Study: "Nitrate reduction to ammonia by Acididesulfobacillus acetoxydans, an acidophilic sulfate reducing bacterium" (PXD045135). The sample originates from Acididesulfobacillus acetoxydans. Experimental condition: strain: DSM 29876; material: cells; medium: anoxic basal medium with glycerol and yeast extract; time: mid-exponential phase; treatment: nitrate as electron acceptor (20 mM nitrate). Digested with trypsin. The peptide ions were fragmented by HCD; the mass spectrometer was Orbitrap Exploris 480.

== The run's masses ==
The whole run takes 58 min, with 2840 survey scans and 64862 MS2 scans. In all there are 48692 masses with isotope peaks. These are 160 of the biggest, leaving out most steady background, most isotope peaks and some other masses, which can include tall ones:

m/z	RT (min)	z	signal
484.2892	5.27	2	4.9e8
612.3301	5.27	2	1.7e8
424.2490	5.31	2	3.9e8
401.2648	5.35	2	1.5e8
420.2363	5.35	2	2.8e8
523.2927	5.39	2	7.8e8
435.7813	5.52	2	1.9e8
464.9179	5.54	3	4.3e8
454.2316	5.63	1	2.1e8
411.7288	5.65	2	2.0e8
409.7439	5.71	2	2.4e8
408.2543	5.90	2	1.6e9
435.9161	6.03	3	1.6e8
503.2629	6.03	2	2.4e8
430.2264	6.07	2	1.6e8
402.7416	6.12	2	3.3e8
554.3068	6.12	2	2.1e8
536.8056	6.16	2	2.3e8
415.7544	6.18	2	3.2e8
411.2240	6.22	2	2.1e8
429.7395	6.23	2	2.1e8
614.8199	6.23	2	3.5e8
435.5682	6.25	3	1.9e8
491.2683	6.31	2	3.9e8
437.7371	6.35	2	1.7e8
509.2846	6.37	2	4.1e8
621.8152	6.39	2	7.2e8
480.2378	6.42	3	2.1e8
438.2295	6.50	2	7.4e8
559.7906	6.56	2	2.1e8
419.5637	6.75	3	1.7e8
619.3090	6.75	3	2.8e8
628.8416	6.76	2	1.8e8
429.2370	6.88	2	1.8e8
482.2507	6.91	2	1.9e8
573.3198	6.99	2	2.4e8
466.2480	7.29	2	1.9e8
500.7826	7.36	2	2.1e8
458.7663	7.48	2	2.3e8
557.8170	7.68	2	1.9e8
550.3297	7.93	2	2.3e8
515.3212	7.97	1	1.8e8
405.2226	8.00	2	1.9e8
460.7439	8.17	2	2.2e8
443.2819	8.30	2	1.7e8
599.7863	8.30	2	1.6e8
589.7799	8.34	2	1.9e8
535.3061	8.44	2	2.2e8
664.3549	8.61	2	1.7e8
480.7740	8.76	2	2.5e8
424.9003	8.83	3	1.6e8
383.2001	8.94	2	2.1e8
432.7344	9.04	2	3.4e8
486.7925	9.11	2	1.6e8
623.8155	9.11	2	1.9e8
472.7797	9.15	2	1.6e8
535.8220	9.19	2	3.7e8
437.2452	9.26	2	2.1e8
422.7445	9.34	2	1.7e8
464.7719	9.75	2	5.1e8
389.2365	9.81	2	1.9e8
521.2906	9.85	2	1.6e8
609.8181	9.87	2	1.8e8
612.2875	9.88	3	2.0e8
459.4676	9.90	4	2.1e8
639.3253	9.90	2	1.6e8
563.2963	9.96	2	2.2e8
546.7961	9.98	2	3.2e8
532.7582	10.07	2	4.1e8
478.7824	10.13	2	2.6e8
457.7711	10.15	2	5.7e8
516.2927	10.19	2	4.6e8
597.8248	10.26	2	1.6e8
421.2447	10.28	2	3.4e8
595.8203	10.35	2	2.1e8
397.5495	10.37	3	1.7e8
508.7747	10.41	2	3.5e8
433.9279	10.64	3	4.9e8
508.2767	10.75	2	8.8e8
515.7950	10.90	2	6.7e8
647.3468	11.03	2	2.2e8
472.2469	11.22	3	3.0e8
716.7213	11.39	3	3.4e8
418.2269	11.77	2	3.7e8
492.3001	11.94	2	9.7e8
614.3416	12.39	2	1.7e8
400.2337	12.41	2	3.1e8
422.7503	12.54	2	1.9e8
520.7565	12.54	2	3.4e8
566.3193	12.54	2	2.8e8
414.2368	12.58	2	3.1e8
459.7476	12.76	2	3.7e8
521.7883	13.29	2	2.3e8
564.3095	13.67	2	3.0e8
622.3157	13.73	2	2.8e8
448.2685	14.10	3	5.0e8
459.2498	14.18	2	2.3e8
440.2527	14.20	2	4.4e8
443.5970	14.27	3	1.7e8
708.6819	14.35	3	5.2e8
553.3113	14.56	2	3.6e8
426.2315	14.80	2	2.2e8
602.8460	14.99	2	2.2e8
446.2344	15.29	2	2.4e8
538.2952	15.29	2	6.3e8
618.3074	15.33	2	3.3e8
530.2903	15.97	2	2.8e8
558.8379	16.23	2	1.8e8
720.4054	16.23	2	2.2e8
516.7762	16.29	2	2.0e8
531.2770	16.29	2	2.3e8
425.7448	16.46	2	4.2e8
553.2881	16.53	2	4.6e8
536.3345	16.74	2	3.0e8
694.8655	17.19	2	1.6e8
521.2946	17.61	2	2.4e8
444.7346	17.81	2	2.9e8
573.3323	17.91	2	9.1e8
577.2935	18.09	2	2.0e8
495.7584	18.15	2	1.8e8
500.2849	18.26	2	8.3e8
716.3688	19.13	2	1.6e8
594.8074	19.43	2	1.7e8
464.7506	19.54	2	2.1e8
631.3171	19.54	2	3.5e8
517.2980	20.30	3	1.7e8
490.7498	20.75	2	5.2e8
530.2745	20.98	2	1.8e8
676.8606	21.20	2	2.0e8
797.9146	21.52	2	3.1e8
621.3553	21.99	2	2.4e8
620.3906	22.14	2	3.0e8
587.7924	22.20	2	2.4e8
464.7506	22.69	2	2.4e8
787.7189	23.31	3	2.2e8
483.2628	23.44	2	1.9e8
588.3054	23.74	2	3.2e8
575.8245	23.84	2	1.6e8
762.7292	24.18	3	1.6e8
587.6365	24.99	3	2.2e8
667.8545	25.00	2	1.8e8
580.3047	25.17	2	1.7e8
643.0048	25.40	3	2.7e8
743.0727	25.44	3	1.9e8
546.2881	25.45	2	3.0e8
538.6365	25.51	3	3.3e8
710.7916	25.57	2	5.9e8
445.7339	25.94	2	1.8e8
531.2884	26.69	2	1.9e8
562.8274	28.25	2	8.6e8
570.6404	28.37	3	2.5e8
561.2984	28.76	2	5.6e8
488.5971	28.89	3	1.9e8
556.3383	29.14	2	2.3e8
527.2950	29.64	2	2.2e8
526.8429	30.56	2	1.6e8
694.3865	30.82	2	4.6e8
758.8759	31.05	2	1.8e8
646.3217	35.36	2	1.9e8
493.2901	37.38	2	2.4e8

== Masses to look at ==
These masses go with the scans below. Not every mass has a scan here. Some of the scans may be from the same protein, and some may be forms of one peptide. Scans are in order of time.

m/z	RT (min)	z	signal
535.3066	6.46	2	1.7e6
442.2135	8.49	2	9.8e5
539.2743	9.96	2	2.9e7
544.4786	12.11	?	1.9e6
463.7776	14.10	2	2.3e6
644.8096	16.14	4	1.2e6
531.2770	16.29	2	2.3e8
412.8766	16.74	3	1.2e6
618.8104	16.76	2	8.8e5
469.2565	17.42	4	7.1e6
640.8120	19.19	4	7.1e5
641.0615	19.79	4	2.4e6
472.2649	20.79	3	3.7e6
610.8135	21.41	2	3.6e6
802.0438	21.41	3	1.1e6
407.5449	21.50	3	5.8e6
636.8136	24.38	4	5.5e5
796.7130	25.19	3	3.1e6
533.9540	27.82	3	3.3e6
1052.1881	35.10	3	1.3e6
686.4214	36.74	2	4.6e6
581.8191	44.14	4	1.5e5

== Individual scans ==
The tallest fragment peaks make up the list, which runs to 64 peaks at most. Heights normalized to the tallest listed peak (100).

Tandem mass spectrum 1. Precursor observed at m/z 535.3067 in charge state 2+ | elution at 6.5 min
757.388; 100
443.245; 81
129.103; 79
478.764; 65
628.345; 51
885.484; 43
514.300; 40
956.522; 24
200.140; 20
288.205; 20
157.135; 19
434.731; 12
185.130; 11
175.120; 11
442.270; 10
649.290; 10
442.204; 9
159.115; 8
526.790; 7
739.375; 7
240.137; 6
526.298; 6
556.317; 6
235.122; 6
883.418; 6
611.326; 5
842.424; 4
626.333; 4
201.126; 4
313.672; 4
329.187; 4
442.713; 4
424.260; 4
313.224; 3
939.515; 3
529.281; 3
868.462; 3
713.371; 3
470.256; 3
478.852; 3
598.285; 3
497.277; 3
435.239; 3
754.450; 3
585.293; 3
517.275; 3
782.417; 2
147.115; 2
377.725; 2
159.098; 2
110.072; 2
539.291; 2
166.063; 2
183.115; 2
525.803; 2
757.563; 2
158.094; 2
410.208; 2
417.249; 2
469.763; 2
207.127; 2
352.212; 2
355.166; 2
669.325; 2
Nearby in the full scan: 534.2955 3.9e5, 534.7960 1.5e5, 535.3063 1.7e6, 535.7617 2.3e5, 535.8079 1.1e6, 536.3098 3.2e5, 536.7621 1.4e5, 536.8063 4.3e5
Explained peaks: {"175.120": "y1", "288.205": "y2", "417.249": "y3", "514.300": "y4", "628.345": "y5", "757.388": "y6", "885.484": "y7", "443.245": "y7^2", "956.522": "y8", "478.764": "y8^2", "185.130": "b2", "313.224": "b3", "442.270": "b4", "556.317": "b5", "158.094": "y1-17", "497.277": "y4-17", "739.375": "y6-18", "868.462": "y7-17", "434.731": "y7-17^2", "469.763": "y8-18^2", "470.256": "y8-17^2", "424.260": "b4-18", "157.135": "a2", "526.298": "precursor-18^2", "526.790": "precursor-17^2", "200.140": "int(AK)", "329.187": "int(AKE)"}
Putative IDs: {"IAKENPELR": "confident"}

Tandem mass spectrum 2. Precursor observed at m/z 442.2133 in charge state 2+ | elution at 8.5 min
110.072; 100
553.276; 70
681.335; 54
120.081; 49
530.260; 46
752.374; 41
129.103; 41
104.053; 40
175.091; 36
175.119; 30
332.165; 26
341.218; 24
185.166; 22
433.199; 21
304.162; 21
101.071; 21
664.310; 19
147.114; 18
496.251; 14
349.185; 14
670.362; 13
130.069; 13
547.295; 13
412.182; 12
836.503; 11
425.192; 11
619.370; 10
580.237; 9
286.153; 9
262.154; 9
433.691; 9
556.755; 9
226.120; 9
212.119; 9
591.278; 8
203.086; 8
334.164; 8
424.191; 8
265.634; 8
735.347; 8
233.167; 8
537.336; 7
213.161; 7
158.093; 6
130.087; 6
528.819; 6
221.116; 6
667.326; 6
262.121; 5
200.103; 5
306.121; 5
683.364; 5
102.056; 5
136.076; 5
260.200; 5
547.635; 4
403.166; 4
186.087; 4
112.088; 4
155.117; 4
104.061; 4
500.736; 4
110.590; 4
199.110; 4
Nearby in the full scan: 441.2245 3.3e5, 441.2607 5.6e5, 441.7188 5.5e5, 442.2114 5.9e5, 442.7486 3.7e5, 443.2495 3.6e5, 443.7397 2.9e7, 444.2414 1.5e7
Explained peaks: {"175.119": "y1", "262.154": "y2", "349.185": "y3", "496.251": "y4", "553.276": "y5", "681.335": "y6", "752.374": "y7", "203.086": "b2", "158.093": "y1-17", "664.310": "y6-17", "332.165": "y6-18^2", "735.347": "y7-17", "175.091": "a2", "186.087": "int(QG)", "200.103": "int(AQ)", "101.071": "immonium Q", "104.053": "immonium M", "112.088": "immonium R-17", "120.081": "immonium F"}
Putative IDs: {"MAQGFSSR": "confident"}

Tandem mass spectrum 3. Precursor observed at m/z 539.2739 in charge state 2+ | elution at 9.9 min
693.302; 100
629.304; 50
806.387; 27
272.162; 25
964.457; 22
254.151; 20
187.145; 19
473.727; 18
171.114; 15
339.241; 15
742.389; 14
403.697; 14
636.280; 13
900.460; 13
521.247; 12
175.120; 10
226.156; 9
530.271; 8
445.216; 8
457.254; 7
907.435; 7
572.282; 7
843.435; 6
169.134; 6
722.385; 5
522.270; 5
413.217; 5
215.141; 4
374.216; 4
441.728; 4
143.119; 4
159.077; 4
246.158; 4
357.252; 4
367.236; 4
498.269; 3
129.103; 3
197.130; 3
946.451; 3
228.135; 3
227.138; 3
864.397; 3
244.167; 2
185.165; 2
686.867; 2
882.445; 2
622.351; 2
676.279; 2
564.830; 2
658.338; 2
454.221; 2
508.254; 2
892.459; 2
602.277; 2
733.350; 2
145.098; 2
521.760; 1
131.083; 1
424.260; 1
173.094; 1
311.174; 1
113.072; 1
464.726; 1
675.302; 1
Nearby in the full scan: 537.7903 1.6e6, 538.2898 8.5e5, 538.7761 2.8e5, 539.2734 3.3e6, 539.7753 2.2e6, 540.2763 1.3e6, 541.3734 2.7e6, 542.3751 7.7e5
Explained peaks: {"175.120": "y1", "246.158": "y2", "374.216": "y3", "521.247": "y4", "636.280": "y5", "693.302": "y6", "806.387": "y7", "403.697": "y7^2", "907.435": "y8", "454.221": "y8^2", "964.457": "y9", "171.114": "b2", "272.162": "b3", "457.254": "y4-64", "572.282": "y5-64", "629.304": "y6-64", "676.279": "y6-17", "742.389": "y7-64", "843.435": "y8-64", "445.216": "y8-18^2", "900.460": "y9-64", "946.451": "y9-18", "473.727": "y9-18^2", "254.151": "b3-18", "367.236": "b4-18", "424.260": "b5-18", "143.119": "a2", "244.167": "a3", "530.271": "precursor-18^2", "131.083": "int(GT-28)", "159.077": "int(GT)", "187.145": "int(TL-28)", "197.130": "int(TL-18)", "215.141": "int(TL)"}
Putative IDs: {"LGTLGDM[+15.9949]QAR": "confident"}

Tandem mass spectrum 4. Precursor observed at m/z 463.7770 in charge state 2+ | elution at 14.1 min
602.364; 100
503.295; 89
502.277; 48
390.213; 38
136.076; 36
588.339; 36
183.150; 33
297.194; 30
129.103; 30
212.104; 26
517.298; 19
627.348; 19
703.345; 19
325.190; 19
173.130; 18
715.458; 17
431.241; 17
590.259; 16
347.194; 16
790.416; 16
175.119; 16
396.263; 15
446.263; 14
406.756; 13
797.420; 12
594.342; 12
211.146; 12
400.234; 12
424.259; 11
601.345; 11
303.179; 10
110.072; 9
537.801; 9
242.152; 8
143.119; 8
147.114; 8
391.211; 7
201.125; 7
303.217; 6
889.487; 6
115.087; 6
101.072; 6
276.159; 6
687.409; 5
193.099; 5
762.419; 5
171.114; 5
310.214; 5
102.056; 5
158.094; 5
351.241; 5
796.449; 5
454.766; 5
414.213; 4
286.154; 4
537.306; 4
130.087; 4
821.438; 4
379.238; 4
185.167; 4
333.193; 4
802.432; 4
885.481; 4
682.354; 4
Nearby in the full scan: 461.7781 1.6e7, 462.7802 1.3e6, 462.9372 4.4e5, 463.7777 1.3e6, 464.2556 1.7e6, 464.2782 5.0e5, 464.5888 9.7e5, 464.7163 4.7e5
Explained peaks: {"175.119": "y1", "333.193": "y3", "390.213": "y4", "503.295": "y5", "602.364": "y6", "715.458": "y7", "406.756": "y8^2", "212.104": "b3", "325.190": "b4", "424.259": "b5", "158.094": "y1-17", "297.194": "a4", "396.263": "a5", "454.766": "precursor-18^2", "310.214": "int(PIV)"}
Putative IDs: {"GGPIVIGSAR": "confident"}
Further peaks fit a co-eluting peptide: M[+15.9949]NKAELVAAVAEK [z=3] - y1 147.114, y2 276.159, y3 347.194, y4 446.263, y5 517.298, y6 588.339, y7 687.409, b6 703.345

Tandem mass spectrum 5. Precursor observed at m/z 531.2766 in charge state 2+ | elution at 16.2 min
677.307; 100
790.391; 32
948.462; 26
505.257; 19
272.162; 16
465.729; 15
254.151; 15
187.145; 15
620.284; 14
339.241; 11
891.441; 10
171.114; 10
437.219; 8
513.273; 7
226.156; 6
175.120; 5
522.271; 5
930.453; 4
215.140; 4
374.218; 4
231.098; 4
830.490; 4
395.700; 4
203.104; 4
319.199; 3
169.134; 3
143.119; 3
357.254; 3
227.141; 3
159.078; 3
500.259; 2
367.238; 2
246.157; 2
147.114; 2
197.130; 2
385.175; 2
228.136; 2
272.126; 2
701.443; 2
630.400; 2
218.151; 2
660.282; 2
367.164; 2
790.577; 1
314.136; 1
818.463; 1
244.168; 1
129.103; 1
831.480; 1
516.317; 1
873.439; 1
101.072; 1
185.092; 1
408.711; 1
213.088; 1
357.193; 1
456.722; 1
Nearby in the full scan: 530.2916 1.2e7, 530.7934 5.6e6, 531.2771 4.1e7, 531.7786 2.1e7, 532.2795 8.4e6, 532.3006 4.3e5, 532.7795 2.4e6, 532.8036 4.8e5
Against scan 3, the neutral mass is about 15.99 Da lighter. Shared peaks include scan 3's b2, b3, y1, y2 and y3. Moved by the same mass, divided by the ion's charge: that scan's y4 to 505.257, y5 to 620.284, y6 to 677.307, y7 to 790.391, y7^2 to 395.700.
Explained peaks: {"175.120": "y1", "246.157": "y2", "374.218": "y3", "505.257": "y4", "620.284": "y5", "677.307": "y6", "790.391": "y7", "395.700": "y7^2", "891.441": "y8", "948.462": "y9", "171.114": "b2", "272.162": "b3", "357.193": "y3-17", "660.282": "y6-17", "437.219": "y8-18^2", "930.453": "y9-18", "465.729": "y9-18^2", "254.151": "b3-18", "367.238": "b4-18", "143.119": "a2", "244.168": "a3", "522.271": "precursor-18^2", "159.078": "int(GT)", "187.145": "int(TL-28)", "197.130": "int(TL-18)", "215.140": "int(TL)", "101.072": "immonium Q"}
Putative IDs: {"LGTLGDMQAR": "confident"}

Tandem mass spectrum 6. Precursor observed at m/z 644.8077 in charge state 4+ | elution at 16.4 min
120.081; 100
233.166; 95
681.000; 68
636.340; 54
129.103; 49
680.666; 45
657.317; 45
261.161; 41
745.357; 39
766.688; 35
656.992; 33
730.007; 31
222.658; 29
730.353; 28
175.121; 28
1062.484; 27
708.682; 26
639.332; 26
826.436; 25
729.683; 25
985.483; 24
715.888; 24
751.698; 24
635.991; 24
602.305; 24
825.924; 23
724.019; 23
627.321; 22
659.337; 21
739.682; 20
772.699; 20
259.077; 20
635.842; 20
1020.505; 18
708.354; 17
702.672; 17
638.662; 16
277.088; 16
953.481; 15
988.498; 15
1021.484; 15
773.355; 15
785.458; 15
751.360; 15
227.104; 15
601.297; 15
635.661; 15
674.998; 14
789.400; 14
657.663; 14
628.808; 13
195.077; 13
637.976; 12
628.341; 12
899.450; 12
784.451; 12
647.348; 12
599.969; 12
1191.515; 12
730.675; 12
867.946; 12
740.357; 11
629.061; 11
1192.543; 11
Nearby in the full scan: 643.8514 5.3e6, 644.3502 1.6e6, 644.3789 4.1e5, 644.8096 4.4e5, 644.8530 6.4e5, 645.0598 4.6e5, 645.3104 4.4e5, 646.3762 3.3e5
Explained peaks: {"175.121": "y1", "222.658": "y3^2", "647.348": "y10^2", "715.888": "y11^2", "825.924": "y13^2", "899.450": "y14^2", "599.969": "y14^3", "637.976": "y15^3", "656.992": "y16^3", "1020.505": "y17^2", "680.666": "y17^3", "729.683": "y18^3", "772.699": "y19^3", "261.161": "b2", "988.498": "y17-64^2", "1192.543": "b20-18^2", "233.166": "a2", "120.081": "immonium F", "681.000": "y17^3 iso1"}
Putative IDs: {"FLEM[+15.9949]AGNM[+15.9949]GYHYVNKTEDIRR": "confident"}

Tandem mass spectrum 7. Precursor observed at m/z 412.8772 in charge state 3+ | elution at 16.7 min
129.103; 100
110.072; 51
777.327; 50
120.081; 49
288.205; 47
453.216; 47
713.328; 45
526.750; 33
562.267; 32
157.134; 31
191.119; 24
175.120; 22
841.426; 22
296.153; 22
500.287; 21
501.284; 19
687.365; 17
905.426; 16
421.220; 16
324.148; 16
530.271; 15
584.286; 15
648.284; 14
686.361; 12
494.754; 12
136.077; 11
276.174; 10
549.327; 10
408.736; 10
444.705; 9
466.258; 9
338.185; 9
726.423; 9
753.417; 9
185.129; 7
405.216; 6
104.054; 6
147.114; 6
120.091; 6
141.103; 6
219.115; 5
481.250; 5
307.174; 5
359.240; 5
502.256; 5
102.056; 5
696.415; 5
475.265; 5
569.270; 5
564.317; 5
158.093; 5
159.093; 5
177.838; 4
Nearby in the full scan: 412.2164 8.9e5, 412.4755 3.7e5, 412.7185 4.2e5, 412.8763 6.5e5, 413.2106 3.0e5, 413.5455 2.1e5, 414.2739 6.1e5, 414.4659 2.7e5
Explained peaks: {"175.120": "y1", "338.185": "y2", "648.284": "y4", "777.327": "y5", "905.426": "y6", "453.216": "y6^2", "526.750": "y7^2", "562.267": "y8^2", "185.129": "b2", "158.093": "y1-17", "584.286": "y4-64", "713.328": "y5-64", "841.426": "y6-64", "421.220": "y6-64^2", "444.705": "y6-17^2", "494.754": "y7-64^2", "530.271": "y8-64^2", "157.134": "a2", "405.216": "int(FKE)", "102.056": "immonium E", "104.054": "immonium M", "120.081": "immonium F", "136.077": "immonium Y"}
Putative IDs: {"LAFKEM[+15.9949]YYR": "confident"}

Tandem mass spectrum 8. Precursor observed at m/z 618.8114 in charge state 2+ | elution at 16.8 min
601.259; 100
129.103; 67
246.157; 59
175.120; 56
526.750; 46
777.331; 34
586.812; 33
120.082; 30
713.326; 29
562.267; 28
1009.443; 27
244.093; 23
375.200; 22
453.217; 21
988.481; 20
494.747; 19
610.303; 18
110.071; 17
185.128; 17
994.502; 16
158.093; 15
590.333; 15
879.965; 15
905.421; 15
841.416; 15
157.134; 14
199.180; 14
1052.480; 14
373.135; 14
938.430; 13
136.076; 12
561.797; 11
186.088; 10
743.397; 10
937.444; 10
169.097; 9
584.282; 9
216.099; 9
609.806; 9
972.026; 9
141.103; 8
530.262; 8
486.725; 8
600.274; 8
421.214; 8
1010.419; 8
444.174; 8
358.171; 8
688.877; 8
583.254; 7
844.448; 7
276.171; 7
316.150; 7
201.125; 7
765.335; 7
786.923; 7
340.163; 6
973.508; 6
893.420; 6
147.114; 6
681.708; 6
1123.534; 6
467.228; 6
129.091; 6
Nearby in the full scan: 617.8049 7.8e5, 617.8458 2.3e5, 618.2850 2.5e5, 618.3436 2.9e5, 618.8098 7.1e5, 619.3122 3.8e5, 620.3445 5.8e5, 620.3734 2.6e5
Same neutral mass as scan 7, in a different charge state and at about the same time. The peaks in common include that scan's b2, y1, y5, y6, y6^2, y7^2 and y8^2.
Explained peaks: {"175.120": "y1", "777.331": "y5", "905.421": "y6", "453.217": "y6^2", "1052.480": "y7", "526.750": "y7^2", "1123.534": "y8", "562.267": "y8^2", "185.128": "b2", "158.093": "y1-17", "584.282": "y4-64", "713.326": "y5-64", "421.214": "y6-64^2", "157.134": "a2", "586.812": "precursor-64^2", "609.806": "precursor-18^2", "610.303": "precursor-17^2", "120.082": "immonium F", "136.076": "immonium Y"}
Putative IDs: {"LAFKEM[+15.9949]YYR": "confident"}

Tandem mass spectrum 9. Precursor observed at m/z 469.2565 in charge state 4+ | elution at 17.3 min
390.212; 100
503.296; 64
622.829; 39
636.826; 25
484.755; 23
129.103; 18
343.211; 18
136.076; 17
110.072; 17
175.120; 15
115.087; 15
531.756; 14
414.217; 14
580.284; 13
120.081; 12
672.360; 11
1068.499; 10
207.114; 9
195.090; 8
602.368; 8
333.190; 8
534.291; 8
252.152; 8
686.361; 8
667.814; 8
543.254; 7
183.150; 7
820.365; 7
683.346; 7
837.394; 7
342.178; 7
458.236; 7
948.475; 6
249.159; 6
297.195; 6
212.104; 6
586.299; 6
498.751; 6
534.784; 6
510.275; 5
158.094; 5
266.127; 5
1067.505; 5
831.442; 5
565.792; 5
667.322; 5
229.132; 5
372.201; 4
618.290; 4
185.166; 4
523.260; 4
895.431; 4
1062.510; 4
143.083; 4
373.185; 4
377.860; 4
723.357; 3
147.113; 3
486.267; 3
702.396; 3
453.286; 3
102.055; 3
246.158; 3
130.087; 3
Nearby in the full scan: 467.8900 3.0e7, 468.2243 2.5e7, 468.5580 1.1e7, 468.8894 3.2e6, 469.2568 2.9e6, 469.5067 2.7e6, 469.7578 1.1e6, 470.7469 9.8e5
Compared with scan 4, the neutral mass is about 947.46 Da heavier. The peaks in common include scan 4's y1, y3, y4, y5 and y6.
Explained peaks: {"175.120": "y1", "246.158": "y2", "333.190": "y3", "390.212": "y4", "503.296": "y5", "252.152": "y5^2", "602.368": "y6", "414.217": "b3", "543.254": "b4", "820.365": "b7", "1062.510": "b10", "531.756": "b10^2", "580.284": "b11^2", "636.826": "b12^2", "686.361": "b13^2", "158.094": "y1-17", "229.132": "y2-17", "372.201": "y4-18", "373.185": "y4-17", "486.267": "y5-17", "249.159": "a2", "212.104": "int(GGP)", "102.055": "immonium E", "110.072": "immonium H", "136.076": "immonium Y"}
Putative IDs: {"YLHEGGYKGGPIVIGSAR": "confident"}
Further peaks fit a co-eluting peptide: AYKFPDPQDPAR [z=3] - y3 343.211, y4 458.236, b4 510.275, y5 586.299, y8 895.431

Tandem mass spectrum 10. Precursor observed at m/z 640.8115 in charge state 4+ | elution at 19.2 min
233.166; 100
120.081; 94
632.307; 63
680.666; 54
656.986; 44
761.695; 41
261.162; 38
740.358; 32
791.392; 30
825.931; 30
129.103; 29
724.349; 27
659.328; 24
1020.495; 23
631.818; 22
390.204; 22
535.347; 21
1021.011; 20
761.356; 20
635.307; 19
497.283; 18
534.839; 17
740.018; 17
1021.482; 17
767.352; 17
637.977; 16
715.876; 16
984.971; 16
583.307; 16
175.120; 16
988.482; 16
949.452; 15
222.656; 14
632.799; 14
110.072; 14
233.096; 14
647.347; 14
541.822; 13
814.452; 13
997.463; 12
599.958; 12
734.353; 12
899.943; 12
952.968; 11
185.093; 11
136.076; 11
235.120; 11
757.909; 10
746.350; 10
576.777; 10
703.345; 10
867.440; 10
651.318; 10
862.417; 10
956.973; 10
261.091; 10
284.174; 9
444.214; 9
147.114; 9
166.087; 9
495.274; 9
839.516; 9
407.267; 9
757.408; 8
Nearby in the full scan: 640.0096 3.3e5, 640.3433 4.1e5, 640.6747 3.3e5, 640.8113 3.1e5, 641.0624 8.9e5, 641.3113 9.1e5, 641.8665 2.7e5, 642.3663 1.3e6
Compared with scan 6, the neutral mass is about 15.98 Da lighter. The peaks in common include that scan's y10^2, y11^2, y13^2, y14^3, y15^3, y16^3, y17^2 and y17^3. Shifted by that mass, divided by the ion's charge: that scan's y18^3 to 724.349.
Explained peaks: {"175.120": "y1", "222.656": "y3^2", "647.347": "y10^2", "715.876": "y11^2", "825.931": "y13^2", "599.958": "y14^3", "637.977": "y15^3", "984.971": "y16^2", "656.986": "y16^3", "1020.495": "y17^2", "680.666": "y17^3", "724.349": "y18^3", "767.352": "y19^3", "261.162": "b2", "390.204": "b3", "233.166": "a2", "233.096": "int(EM-28)", "261.091": "int(EM)", "110.072": "immonium H", "120.081": "immonium F", "136.076": "immonium Y"}
Putative IDs: {"FLEMAGNM[+15.9949]GYHYVNKTEDIRR": "confident"}

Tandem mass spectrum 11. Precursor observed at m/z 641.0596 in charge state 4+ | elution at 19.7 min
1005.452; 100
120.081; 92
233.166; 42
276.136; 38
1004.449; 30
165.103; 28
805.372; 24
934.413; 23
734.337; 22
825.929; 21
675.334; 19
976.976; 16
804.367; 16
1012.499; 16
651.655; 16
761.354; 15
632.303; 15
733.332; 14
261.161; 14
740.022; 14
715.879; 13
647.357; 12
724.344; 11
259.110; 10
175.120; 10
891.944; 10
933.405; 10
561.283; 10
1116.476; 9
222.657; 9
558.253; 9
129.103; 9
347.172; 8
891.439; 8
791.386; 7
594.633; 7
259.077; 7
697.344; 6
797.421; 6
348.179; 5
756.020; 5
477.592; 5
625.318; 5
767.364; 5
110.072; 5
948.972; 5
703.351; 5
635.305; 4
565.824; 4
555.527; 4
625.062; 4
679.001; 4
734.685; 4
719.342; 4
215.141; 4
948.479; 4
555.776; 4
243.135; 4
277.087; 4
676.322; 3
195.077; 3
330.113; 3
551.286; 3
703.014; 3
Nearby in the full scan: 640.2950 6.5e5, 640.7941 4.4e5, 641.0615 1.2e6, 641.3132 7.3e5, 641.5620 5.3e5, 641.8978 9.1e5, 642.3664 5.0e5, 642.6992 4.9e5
Explained peaks: {"175.120": "y1", "222.657": "y3^2", "565.824": "y9^2", "647.357": "y10^2", "715.879": "y11^2", "477.592": "y11^3", "797.421": "y12^2", "825.929": "y13^2", "891.439": "y14^2", "594.633": "y14^3", "948.479": "y15^2", "976.976": "y16^2", "651.655": "y16^3", "1012.499": "y17^2", "675.334": "y17^3", "724.344": "y18^3", "767.364": "y19^3", "261.161": "b2", "233.166": "a2", "110.072": "immonium H", "120.081": "immonium F", "891.944": "y14^2 iso1"}
Putative IDs: {"FLEM[+15.9949]AGNMGYHYVNKTEDIRR with an M+1 precursor": "confident"}

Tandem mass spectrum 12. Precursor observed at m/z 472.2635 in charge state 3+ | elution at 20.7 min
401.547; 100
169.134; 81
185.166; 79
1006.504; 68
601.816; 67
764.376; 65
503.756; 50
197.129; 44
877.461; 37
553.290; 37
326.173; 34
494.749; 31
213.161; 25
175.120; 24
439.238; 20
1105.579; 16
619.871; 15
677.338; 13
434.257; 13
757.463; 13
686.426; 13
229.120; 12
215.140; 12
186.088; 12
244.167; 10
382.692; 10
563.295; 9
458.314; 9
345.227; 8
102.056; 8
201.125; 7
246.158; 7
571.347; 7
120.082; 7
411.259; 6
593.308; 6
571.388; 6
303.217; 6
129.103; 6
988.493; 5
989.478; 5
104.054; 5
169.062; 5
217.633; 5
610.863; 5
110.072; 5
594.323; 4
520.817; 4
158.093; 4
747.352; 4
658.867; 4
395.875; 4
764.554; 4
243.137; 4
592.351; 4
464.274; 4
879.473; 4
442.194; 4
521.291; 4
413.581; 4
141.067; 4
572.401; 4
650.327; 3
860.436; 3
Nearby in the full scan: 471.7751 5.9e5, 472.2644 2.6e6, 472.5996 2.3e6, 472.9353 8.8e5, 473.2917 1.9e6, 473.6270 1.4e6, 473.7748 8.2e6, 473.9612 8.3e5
Explained peaks: {"175.120": "y1", "303.217": "y2", "434.257": "y3", "217.633": "y3^2", "563.295": "y4", "677.338": "y5", "764.376": "y6", "382.692": "y6^2", "877.461": "y7", "439.238": "y7^2", "1006.504": "y8", "503.756": "y8^2", "1105.579": "y9", "553.290": "y9^2", "601.816": "y10^2", "401.547": "y10^3", "213.161": "b2", "158.093": "y1-17", "747.352": "y6-17", "860.436": "y7-17", "988.493": "y8-18", "989.478": "y8-17", "494.749": "y8-18^2", "593.308": "y10-17^2", "185.166": "a2", "169.134": "int(PV-28)", "197.129": "int(PV)", "201.125": "int(IS)", "215.140": "int(EI-28)", "229.120": "int(VE)", "243.137": "int(EI)", "326.173": "int(PVE)", "102.056": "immonium E", "104.054": "immonium M"}
Putative IDs: {"VLPVEISNEMKR": "confident"}
Further peaks fit a co-eluting peptide: ANADLIGLR [z=2] - b2 186.088, y3 345.227, y4 458.314, y6 686.426, y7 757.463

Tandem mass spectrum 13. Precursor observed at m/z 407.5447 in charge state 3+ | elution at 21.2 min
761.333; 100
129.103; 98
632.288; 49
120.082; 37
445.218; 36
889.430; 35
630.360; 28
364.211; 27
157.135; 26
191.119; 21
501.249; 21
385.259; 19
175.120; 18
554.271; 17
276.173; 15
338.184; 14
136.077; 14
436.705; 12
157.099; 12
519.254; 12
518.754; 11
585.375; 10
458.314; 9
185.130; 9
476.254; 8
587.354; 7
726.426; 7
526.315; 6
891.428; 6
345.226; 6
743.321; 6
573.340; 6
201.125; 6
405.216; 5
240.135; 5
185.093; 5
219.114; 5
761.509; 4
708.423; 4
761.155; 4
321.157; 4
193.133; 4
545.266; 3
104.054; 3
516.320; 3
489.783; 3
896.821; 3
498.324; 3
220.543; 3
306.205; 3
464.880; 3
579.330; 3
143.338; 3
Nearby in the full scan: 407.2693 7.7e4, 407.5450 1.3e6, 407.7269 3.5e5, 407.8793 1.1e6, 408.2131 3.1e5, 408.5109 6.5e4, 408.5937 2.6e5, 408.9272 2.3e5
Compared with scan 8, this peptide measures about 16.00 Da lighter. The peaks in common include scan 8's b2 and y1. Shifted by that mass, divided by the ion's charge: scan 8's y5 to 761.333, y6 to 889.430, y6^2 to 445.218, y7^2 to 518.754, y8^2 to 554.271.
Explained peaks: {"175.120": "y1", "338.184": "y2", "501.249": "y3", "632.288": "y4", "761.333": "y5", "889.430": "y6", "445.218": "y6^2", "518.754": "y7^2", "554.271": "y8^2", "185.130": "b2", "321.157": "y2-17", "743.321": "y5-18", "436.705": "y6-17^2", "545.266": "y8-18^2", "157.135": "a2", "191.119": "int(AF-28)", "219.114": "int(AF)", "276.173": "int(FK)", "405.216": "int(FKE)", "476.254": "int(AFKE)", "104.054": "immonium M", "120.082": "immonium F", "136.077": "immonium Y", "519.254": "y7^2 iso1"}
Putative IDs: {"LAFKEMYYR": "confident"}

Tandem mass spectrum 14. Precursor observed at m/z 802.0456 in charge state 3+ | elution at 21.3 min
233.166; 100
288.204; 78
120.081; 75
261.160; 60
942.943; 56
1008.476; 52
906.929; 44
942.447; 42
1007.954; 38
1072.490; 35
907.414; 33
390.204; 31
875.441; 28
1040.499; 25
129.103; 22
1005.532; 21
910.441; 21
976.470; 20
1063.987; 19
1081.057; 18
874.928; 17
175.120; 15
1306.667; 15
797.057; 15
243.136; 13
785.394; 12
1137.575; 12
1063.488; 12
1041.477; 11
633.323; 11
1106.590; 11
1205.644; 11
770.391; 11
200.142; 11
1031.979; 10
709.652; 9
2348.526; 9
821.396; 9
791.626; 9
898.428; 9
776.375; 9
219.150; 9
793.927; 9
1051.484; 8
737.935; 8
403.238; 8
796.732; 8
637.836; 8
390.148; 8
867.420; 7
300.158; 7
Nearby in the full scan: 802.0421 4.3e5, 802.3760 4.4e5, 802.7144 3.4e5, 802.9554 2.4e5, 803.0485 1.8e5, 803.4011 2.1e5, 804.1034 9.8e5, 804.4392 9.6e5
Compared with scan 10, this peptide measures about 156.10 Da lighter. Recurring here: that scan's b2, b3 and y1. Shifted by that mass, divided by the ion's charge: that scan's y11^2 to 637.836 (y10^2 here), y16^2 to 906.929 (y15^2 here), y17^2 to 942.447 (y16^2 here).
Explained peaks: {"175.120": "y1", "288.204": "y2", "403.238": "y3", "633.323": "y5", "1137.575": "y9", "637.836": "y10^2", "821.396": "y13^2", "906.929": "y15^2", "942.447": "y16^2", "1007.954": "y17^2", "1072.490": "y18^2", "261.160": "b2", "390.204": "b3", "874.928": "y15-64^2", "898.428": "y15-17^2", "910.441": "y16-64^2", "1063.488": "y18-18^2", "1063.987": "y18-17^2", "233.166": "a2", "243.136": "int(LE)", "390.148": "int(AGNM[+15.9949])", "120.081": "immonium F", "942.943": "y16^2 iso1"}
Putative IDs: {"FLEMAGNM[+15.9949]GYHYVNKTEDIR": "confident"}

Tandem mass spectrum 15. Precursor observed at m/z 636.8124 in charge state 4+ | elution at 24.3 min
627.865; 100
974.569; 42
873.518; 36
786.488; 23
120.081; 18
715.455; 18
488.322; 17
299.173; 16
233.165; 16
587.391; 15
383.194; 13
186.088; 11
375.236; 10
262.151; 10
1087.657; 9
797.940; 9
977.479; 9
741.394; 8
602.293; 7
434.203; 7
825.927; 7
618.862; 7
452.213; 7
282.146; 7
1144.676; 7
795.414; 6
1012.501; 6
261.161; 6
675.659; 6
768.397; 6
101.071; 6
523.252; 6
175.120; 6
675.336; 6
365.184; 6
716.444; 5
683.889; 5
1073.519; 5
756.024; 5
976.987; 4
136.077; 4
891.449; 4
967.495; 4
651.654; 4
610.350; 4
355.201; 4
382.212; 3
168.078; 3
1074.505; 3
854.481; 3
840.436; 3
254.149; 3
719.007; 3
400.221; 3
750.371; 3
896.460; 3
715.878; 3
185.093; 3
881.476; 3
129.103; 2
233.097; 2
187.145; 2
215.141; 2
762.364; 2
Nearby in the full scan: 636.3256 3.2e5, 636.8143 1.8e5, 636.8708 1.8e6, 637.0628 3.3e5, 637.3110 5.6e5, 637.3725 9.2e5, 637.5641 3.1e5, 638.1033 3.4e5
Relative to scan 10, this peptide measures about 16.00 Da lighter. Recurring here: scan 10's b2, y1, y11^2 and y13^2. Shifted by that mass, divided by the ion's charge: that scan's y16^2 to 976.987, y16^3 to 651.654, y17^2 to 1012.501, y17^3 to 675.336, y18^3 to 719.007.
Explained peaks: {"175.120": "y1", "715.878": "y11^2", "825.927": "y13^2", "891.449": "y14^2", "976.987": "y16^2", "651.654": "y16^3", "1012.501": "y17^2", "675.336": "y17^3", "719.007": "y18^3", "261.161": "b2", "233.165": "a2", "120.081": "immonium F", "136.077": "immonium Y"}
Putative IDs: {"FLEMAGNMGYHYVNKTEDIRR": "probable"}
Further peaks fit a co-eluting peptide: QGLTSAQVLLSR [z=2] - b2 186.088, y2 262.151, b3 299.173, y3 375.236, b4 400.221, y4 488.322, y5 587.391, y6 715.455, y7 786.488, y8 873.518, y9 974.569, y10 1087.657, y11 1144.676

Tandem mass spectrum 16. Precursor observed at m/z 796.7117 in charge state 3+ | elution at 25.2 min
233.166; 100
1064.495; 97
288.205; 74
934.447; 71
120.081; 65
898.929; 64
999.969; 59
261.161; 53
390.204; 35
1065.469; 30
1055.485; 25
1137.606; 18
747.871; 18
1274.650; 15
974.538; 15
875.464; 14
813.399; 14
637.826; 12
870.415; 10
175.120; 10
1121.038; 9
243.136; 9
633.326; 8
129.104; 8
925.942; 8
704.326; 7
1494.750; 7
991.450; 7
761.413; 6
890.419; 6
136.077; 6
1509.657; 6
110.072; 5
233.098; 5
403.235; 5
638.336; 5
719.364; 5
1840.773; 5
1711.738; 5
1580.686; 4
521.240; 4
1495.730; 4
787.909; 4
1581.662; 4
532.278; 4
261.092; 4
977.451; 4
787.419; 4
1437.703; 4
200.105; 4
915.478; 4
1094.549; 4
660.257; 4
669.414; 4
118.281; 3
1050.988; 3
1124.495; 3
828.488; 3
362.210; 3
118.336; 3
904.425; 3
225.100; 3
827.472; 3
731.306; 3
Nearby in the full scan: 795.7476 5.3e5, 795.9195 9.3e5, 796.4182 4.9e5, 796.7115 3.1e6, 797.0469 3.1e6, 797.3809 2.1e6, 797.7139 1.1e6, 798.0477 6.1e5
Relative to scan 14, this peptide measures about 16.00 Da lighter. Recurring here: that scan's b2, b3, y1, y2, y3, y5 and y10^2. Shifted by that mass, divided by the ion's charge: that scan's y13^2 to 813.399, y15^2 to 898.929, y16^2 to 934.447, y17^2 to 999.969, y18^2 to 1064.495.
Explained peaks: {"175.120": "y1", "288.205": "y2", "403.235": "y3", "532.278": "y4", "633.326": "y5", "761.413": "y6", "875.464": "y7", "974.538": "y8", "1137.606": "y9", "1274.650": "y10", "637.826": "y10^2", "1437.703": "y11", "719.364": "y11^2", "1494.750": "y12", "747.871": "y12^2", "813.399": "y13^2", "870.415": "y14^2", "898.929": "y15^2", "934.447": "y16^2", "999.969": "y17^2", "1064.495": "y18^2", "1121.038": "y19^2", "261.161": "b2", "390.204": "b3", "521.240": "b4", "1050.988": "b18^2", "890.419": "y15-17^2", "925.942": "y16-17^2", "991.450": "y17-17^2", "1055.485": "y18-18^2", "233.166": "a2", "362.210": "a3", "233.098": "int(EM-28)", "243.136": "int(LE)", "261.092": "int(EM)", "110.072": "immonium H", "120.081": "immonium F", "136.077": "immonium Y"}
Putative IDs: {"FLEMAGNMGYHYVNKTEDIR": "confident"}

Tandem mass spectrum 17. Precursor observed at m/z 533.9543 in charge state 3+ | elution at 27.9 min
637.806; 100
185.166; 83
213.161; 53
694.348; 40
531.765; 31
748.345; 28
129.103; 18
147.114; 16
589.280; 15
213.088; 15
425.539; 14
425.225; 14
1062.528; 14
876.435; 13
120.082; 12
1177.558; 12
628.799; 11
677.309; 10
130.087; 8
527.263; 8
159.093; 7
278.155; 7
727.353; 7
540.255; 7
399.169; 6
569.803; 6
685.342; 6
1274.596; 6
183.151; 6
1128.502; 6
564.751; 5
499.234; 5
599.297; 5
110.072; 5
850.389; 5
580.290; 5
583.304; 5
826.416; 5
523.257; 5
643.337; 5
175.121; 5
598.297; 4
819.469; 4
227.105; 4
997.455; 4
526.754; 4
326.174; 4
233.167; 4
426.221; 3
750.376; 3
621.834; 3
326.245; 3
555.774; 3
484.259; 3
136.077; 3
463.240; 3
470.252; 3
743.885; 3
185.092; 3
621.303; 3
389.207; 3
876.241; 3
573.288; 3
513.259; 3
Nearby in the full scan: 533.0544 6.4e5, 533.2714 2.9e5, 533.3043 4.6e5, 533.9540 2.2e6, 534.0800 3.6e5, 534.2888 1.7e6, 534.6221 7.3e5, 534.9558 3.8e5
Explained peaks: {"147.114": "y1", "278.155": "y2", "425.225": "y3", "540.255": "y4", "677.309": "y5", "748.345": "y6", "876.435": "y7", "1062.528": "y8", "531.765": "y8^2", "1177.558": "y9", "589.280": "y9^2", "1274.596": "y10", "637.806": "y10^2", "425.539": "y10^3", "694.348": "y11^2", "743.885": "y12^2", "213.161": "b2", "326.245": "b3", "129.103": "y1-18", "130.087": "y1-17", "523.257": "y8-17^2", "628.799": "y10-18^2", "685.342": "y11-18^2", "185.166": "a2", "185.092": "int(PD-28)", "213.088": "int(PD)", "326.174": "int(LPD)", "399.169": "int(PDW)", "527.263": "int(PDWK)", "110.072": "immonium H", "120.082": "immonium F", "159.093": "immonium W"}
Putative IDs: {"LVLPDWKAHDFMK": "confident"}
Further peaks fit a co-eluting peptide: IGAGHLHPHFAFVDPELVQESHAR [z=5] - y1 175.121, y4 470.252, y5 599.297, y6 727.353, y7 826.416

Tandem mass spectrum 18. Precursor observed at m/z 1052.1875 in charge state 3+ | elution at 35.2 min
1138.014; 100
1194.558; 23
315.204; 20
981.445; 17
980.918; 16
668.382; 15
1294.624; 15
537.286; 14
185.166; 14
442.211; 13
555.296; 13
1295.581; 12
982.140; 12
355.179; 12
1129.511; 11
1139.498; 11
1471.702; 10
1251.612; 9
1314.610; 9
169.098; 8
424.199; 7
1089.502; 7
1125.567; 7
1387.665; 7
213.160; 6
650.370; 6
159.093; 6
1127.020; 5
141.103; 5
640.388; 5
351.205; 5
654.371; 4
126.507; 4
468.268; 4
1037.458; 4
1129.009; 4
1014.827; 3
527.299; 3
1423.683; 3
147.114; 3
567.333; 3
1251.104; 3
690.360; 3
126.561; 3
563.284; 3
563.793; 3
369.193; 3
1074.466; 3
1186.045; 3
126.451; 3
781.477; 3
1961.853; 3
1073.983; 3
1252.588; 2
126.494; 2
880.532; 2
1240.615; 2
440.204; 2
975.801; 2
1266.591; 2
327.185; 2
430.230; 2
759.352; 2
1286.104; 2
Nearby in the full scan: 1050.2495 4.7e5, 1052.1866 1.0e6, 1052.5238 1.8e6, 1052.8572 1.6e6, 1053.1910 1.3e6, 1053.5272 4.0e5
Explained peaks: {"147.114": "y1", "1240.615": "y11", "1129.511": "y22^2", "1286.104": "y25^2", "1314.610": "y26^2"}
Putative IDs: {"GITLAAGDVVVGMDVAGESGDLLTMTENGYAK": "possible"}

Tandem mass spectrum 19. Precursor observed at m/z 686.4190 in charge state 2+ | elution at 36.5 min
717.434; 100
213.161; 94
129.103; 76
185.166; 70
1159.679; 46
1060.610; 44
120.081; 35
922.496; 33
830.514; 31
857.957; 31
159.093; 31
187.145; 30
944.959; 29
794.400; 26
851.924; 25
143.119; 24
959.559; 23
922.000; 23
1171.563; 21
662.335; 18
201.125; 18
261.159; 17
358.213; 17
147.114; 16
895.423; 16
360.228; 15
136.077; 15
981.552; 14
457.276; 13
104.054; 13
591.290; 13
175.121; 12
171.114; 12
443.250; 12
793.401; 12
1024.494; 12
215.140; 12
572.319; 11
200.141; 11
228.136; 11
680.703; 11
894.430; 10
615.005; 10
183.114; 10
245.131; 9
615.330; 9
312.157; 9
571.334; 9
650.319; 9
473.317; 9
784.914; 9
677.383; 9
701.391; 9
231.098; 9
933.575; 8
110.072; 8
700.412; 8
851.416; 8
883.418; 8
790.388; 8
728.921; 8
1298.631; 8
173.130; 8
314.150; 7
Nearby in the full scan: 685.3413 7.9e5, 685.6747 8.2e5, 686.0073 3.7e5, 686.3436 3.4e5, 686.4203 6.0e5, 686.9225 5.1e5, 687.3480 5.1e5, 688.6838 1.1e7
Explained peaks: {"147.114": "y1", "261.159": "y2", "360.228": "y3", "473.317": "y4", "717.434": "y6", "830.514": "y7", "959.559": "y8", "1060.610": "y9", "1159.679": "y10", "213.161": "b2", "129.103": "y1-18", "700.412": "y6-17", "571.334": "y10-18^2", "185.166": "a2", "173.130": "int(VT-28)", "183.114": "int(VT-18)", "201.125": "int(VT)", "231.098": "int(TE)", "245.131": "int(PF)", "358.213": "int(IPF)", "443.250": "int(VTEI)", "120.081": "immonium F"}
Putative IDs: {"IVVTEIPFLVNK": "confident"}

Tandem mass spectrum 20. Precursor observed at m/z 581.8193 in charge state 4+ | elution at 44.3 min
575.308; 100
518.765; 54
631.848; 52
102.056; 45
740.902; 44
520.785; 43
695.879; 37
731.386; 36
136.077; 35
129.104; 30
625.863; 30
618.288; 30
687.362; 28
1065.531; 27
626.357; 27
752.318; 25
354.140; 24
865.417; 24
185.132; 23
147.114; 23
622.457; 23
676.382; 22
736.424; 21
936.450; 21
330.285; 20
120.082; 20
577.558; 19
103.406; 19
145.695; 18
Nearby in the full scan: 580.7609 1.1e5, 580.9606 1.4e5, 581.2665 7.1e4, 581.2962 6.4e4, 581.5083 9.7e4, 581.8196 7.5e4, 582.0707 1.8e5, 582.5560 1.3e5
Explained peaks: {"618.288": "y5", "731.386": "y6", "520.785": "b10^2", "625.863": "b12^2", "676.382": "b13^2", "740.902": "b14^2", "687.362": "b19^3", "577.558": "precursor-17^4", "354.140": "int(SEH)", "102.056": "immonium E", "120.082": "immonium F"}
Putative IDs: {"TGGKPSRWGLPLTELLSEHVF": "probable"}

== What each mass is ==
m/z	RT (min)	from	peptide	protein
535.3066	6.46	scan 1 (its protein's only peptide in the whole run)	IAKENPELR	Beta-lactamase superfamily domain protein (A0A8S0VVL8) (rests on one peptide)
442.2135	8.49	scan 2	MAQGFSSR	gyrA
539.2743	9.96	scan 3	LGTLGDM[+15.9949]QAR	FAD-dependent pyridine nucleotide-disulfide oxidoreductase (A0A8S0WHM5)
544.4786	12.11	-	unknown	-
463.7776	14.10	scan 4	GGPIVIGSAR	FAD-dependent pyridine nucleotide-disulfide oxidoreductase (A0A8S0WHM5)
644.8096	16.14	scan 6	FLEM[+15.9949]AGNM[+15.9949]GYHYVNKTEDIRR	FAD-dependent pyridine nucleotide-disulfide oxidoreductase (A0A8S0WHM5)
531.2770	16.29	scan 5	LGTLGDMQAR	FAD-dependent pyridine nucleotide-disulfide oxidoreductase (A0A8S0WHM5)
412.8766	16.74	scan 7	LAFKEM[+15.9949]YYR	FAD-dependent pyridine nucleotide-disulfide oxidoreductase (A0A8S0WHM5)
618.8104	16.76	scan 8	LAFKEM[+15.9949]YYR	FAD-dependent pyridine nucleotide-disulfide oxidoreductase (A0A8S0WHM5)
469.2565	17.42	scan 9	YLHEGGYKGGPIVIGSAR	FAD-dependent pyridine nucleotide-disulfide oxidoreductase (A0A8S0WHM5)
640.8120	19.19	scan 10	FLEMAGNM[+15.9949]GYHYVNKTEDIRR	FAD-dependent pyridine nucleotide-disulfide oxidoreductase (A0A8S0WHM5)
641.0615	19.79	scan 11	FLEM[+15.9949]AGNMGYHYVNKTEDIRR with an M+1 precursor	FAD-dependent pyridine nucleotide-disulfide oxidoreductase (A0A8S0WHM5)
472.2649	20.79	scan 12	VLPVEISNEMKR	gyrA
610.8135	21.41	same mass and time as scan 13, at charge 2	LAFKEMYYR	FAD-dependent pyridine nucleotide-disulfide oxidoreductase (A0A8S0WHM5)
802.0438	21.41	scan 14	FLEMAGNM[+15.9949]GYHYVNKTEDIR	FAD-dependent pyridine nucleotide-disulfide oxidoreductase (A0A8S0WHM5)
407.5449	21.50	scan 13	LAFKEMYYR	FAD-dependent pyridine nucleotide-disulfide oxidoreductase (A0A8S0WHM5)
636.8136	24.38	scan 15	FLEMAGNMGYHYVNKTEDIRR	FAD-dependent pyridine nucleotide-disulfide oxidoreductase (A0A8S0WHM5)
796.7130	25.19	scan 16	FLEMAGNMGYHYVNKTEDIR	FAD-dependent pyridine nucleotide-disulfide oxidoreductase (A0A8S0WHM5)
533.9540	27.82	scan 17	LVLPDWKAHDFMK	FAD-dependent pyridine nucleotide-disulfide oxidoreductase (A0A8S0WHM5)
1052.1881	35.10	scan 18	GITLAAGDVVVGMDVAGESGDLLTMTENGYAK (uncertain)	gyrA, if the peptide is right
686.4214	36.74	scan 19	IVVTEIPFLVNK	gyrA
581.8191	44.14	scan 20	TGGKPSRWGLPLTELLSEHVF	FAD-dependent pyridine nucleotide-disulfide oxidoreductase (A0A8S0WHM5)

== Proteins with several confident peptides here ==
- Scans 2, 12 and 19: 3 peptides of DNA gyrase subunit A (gyrA, A0A8S0Y1R4). These scans cover residues 10-21, 94-101 and 261-272 of its 831 residues. Scan 18 may belong here too.
- Scans 3, 4, 5, 6, 7, 8, 9, 10, 11, 13, 14, 15, 16, 17 and 20: 8 peptides of FAD-dependent pyridine nucleotide-disulfide oxidoreductase (DEACI_0789, A0A8S0WHM5). These scans cover residues 149-166, 232-252, 272-284, 323-332 and 396-425 of its 425 residues.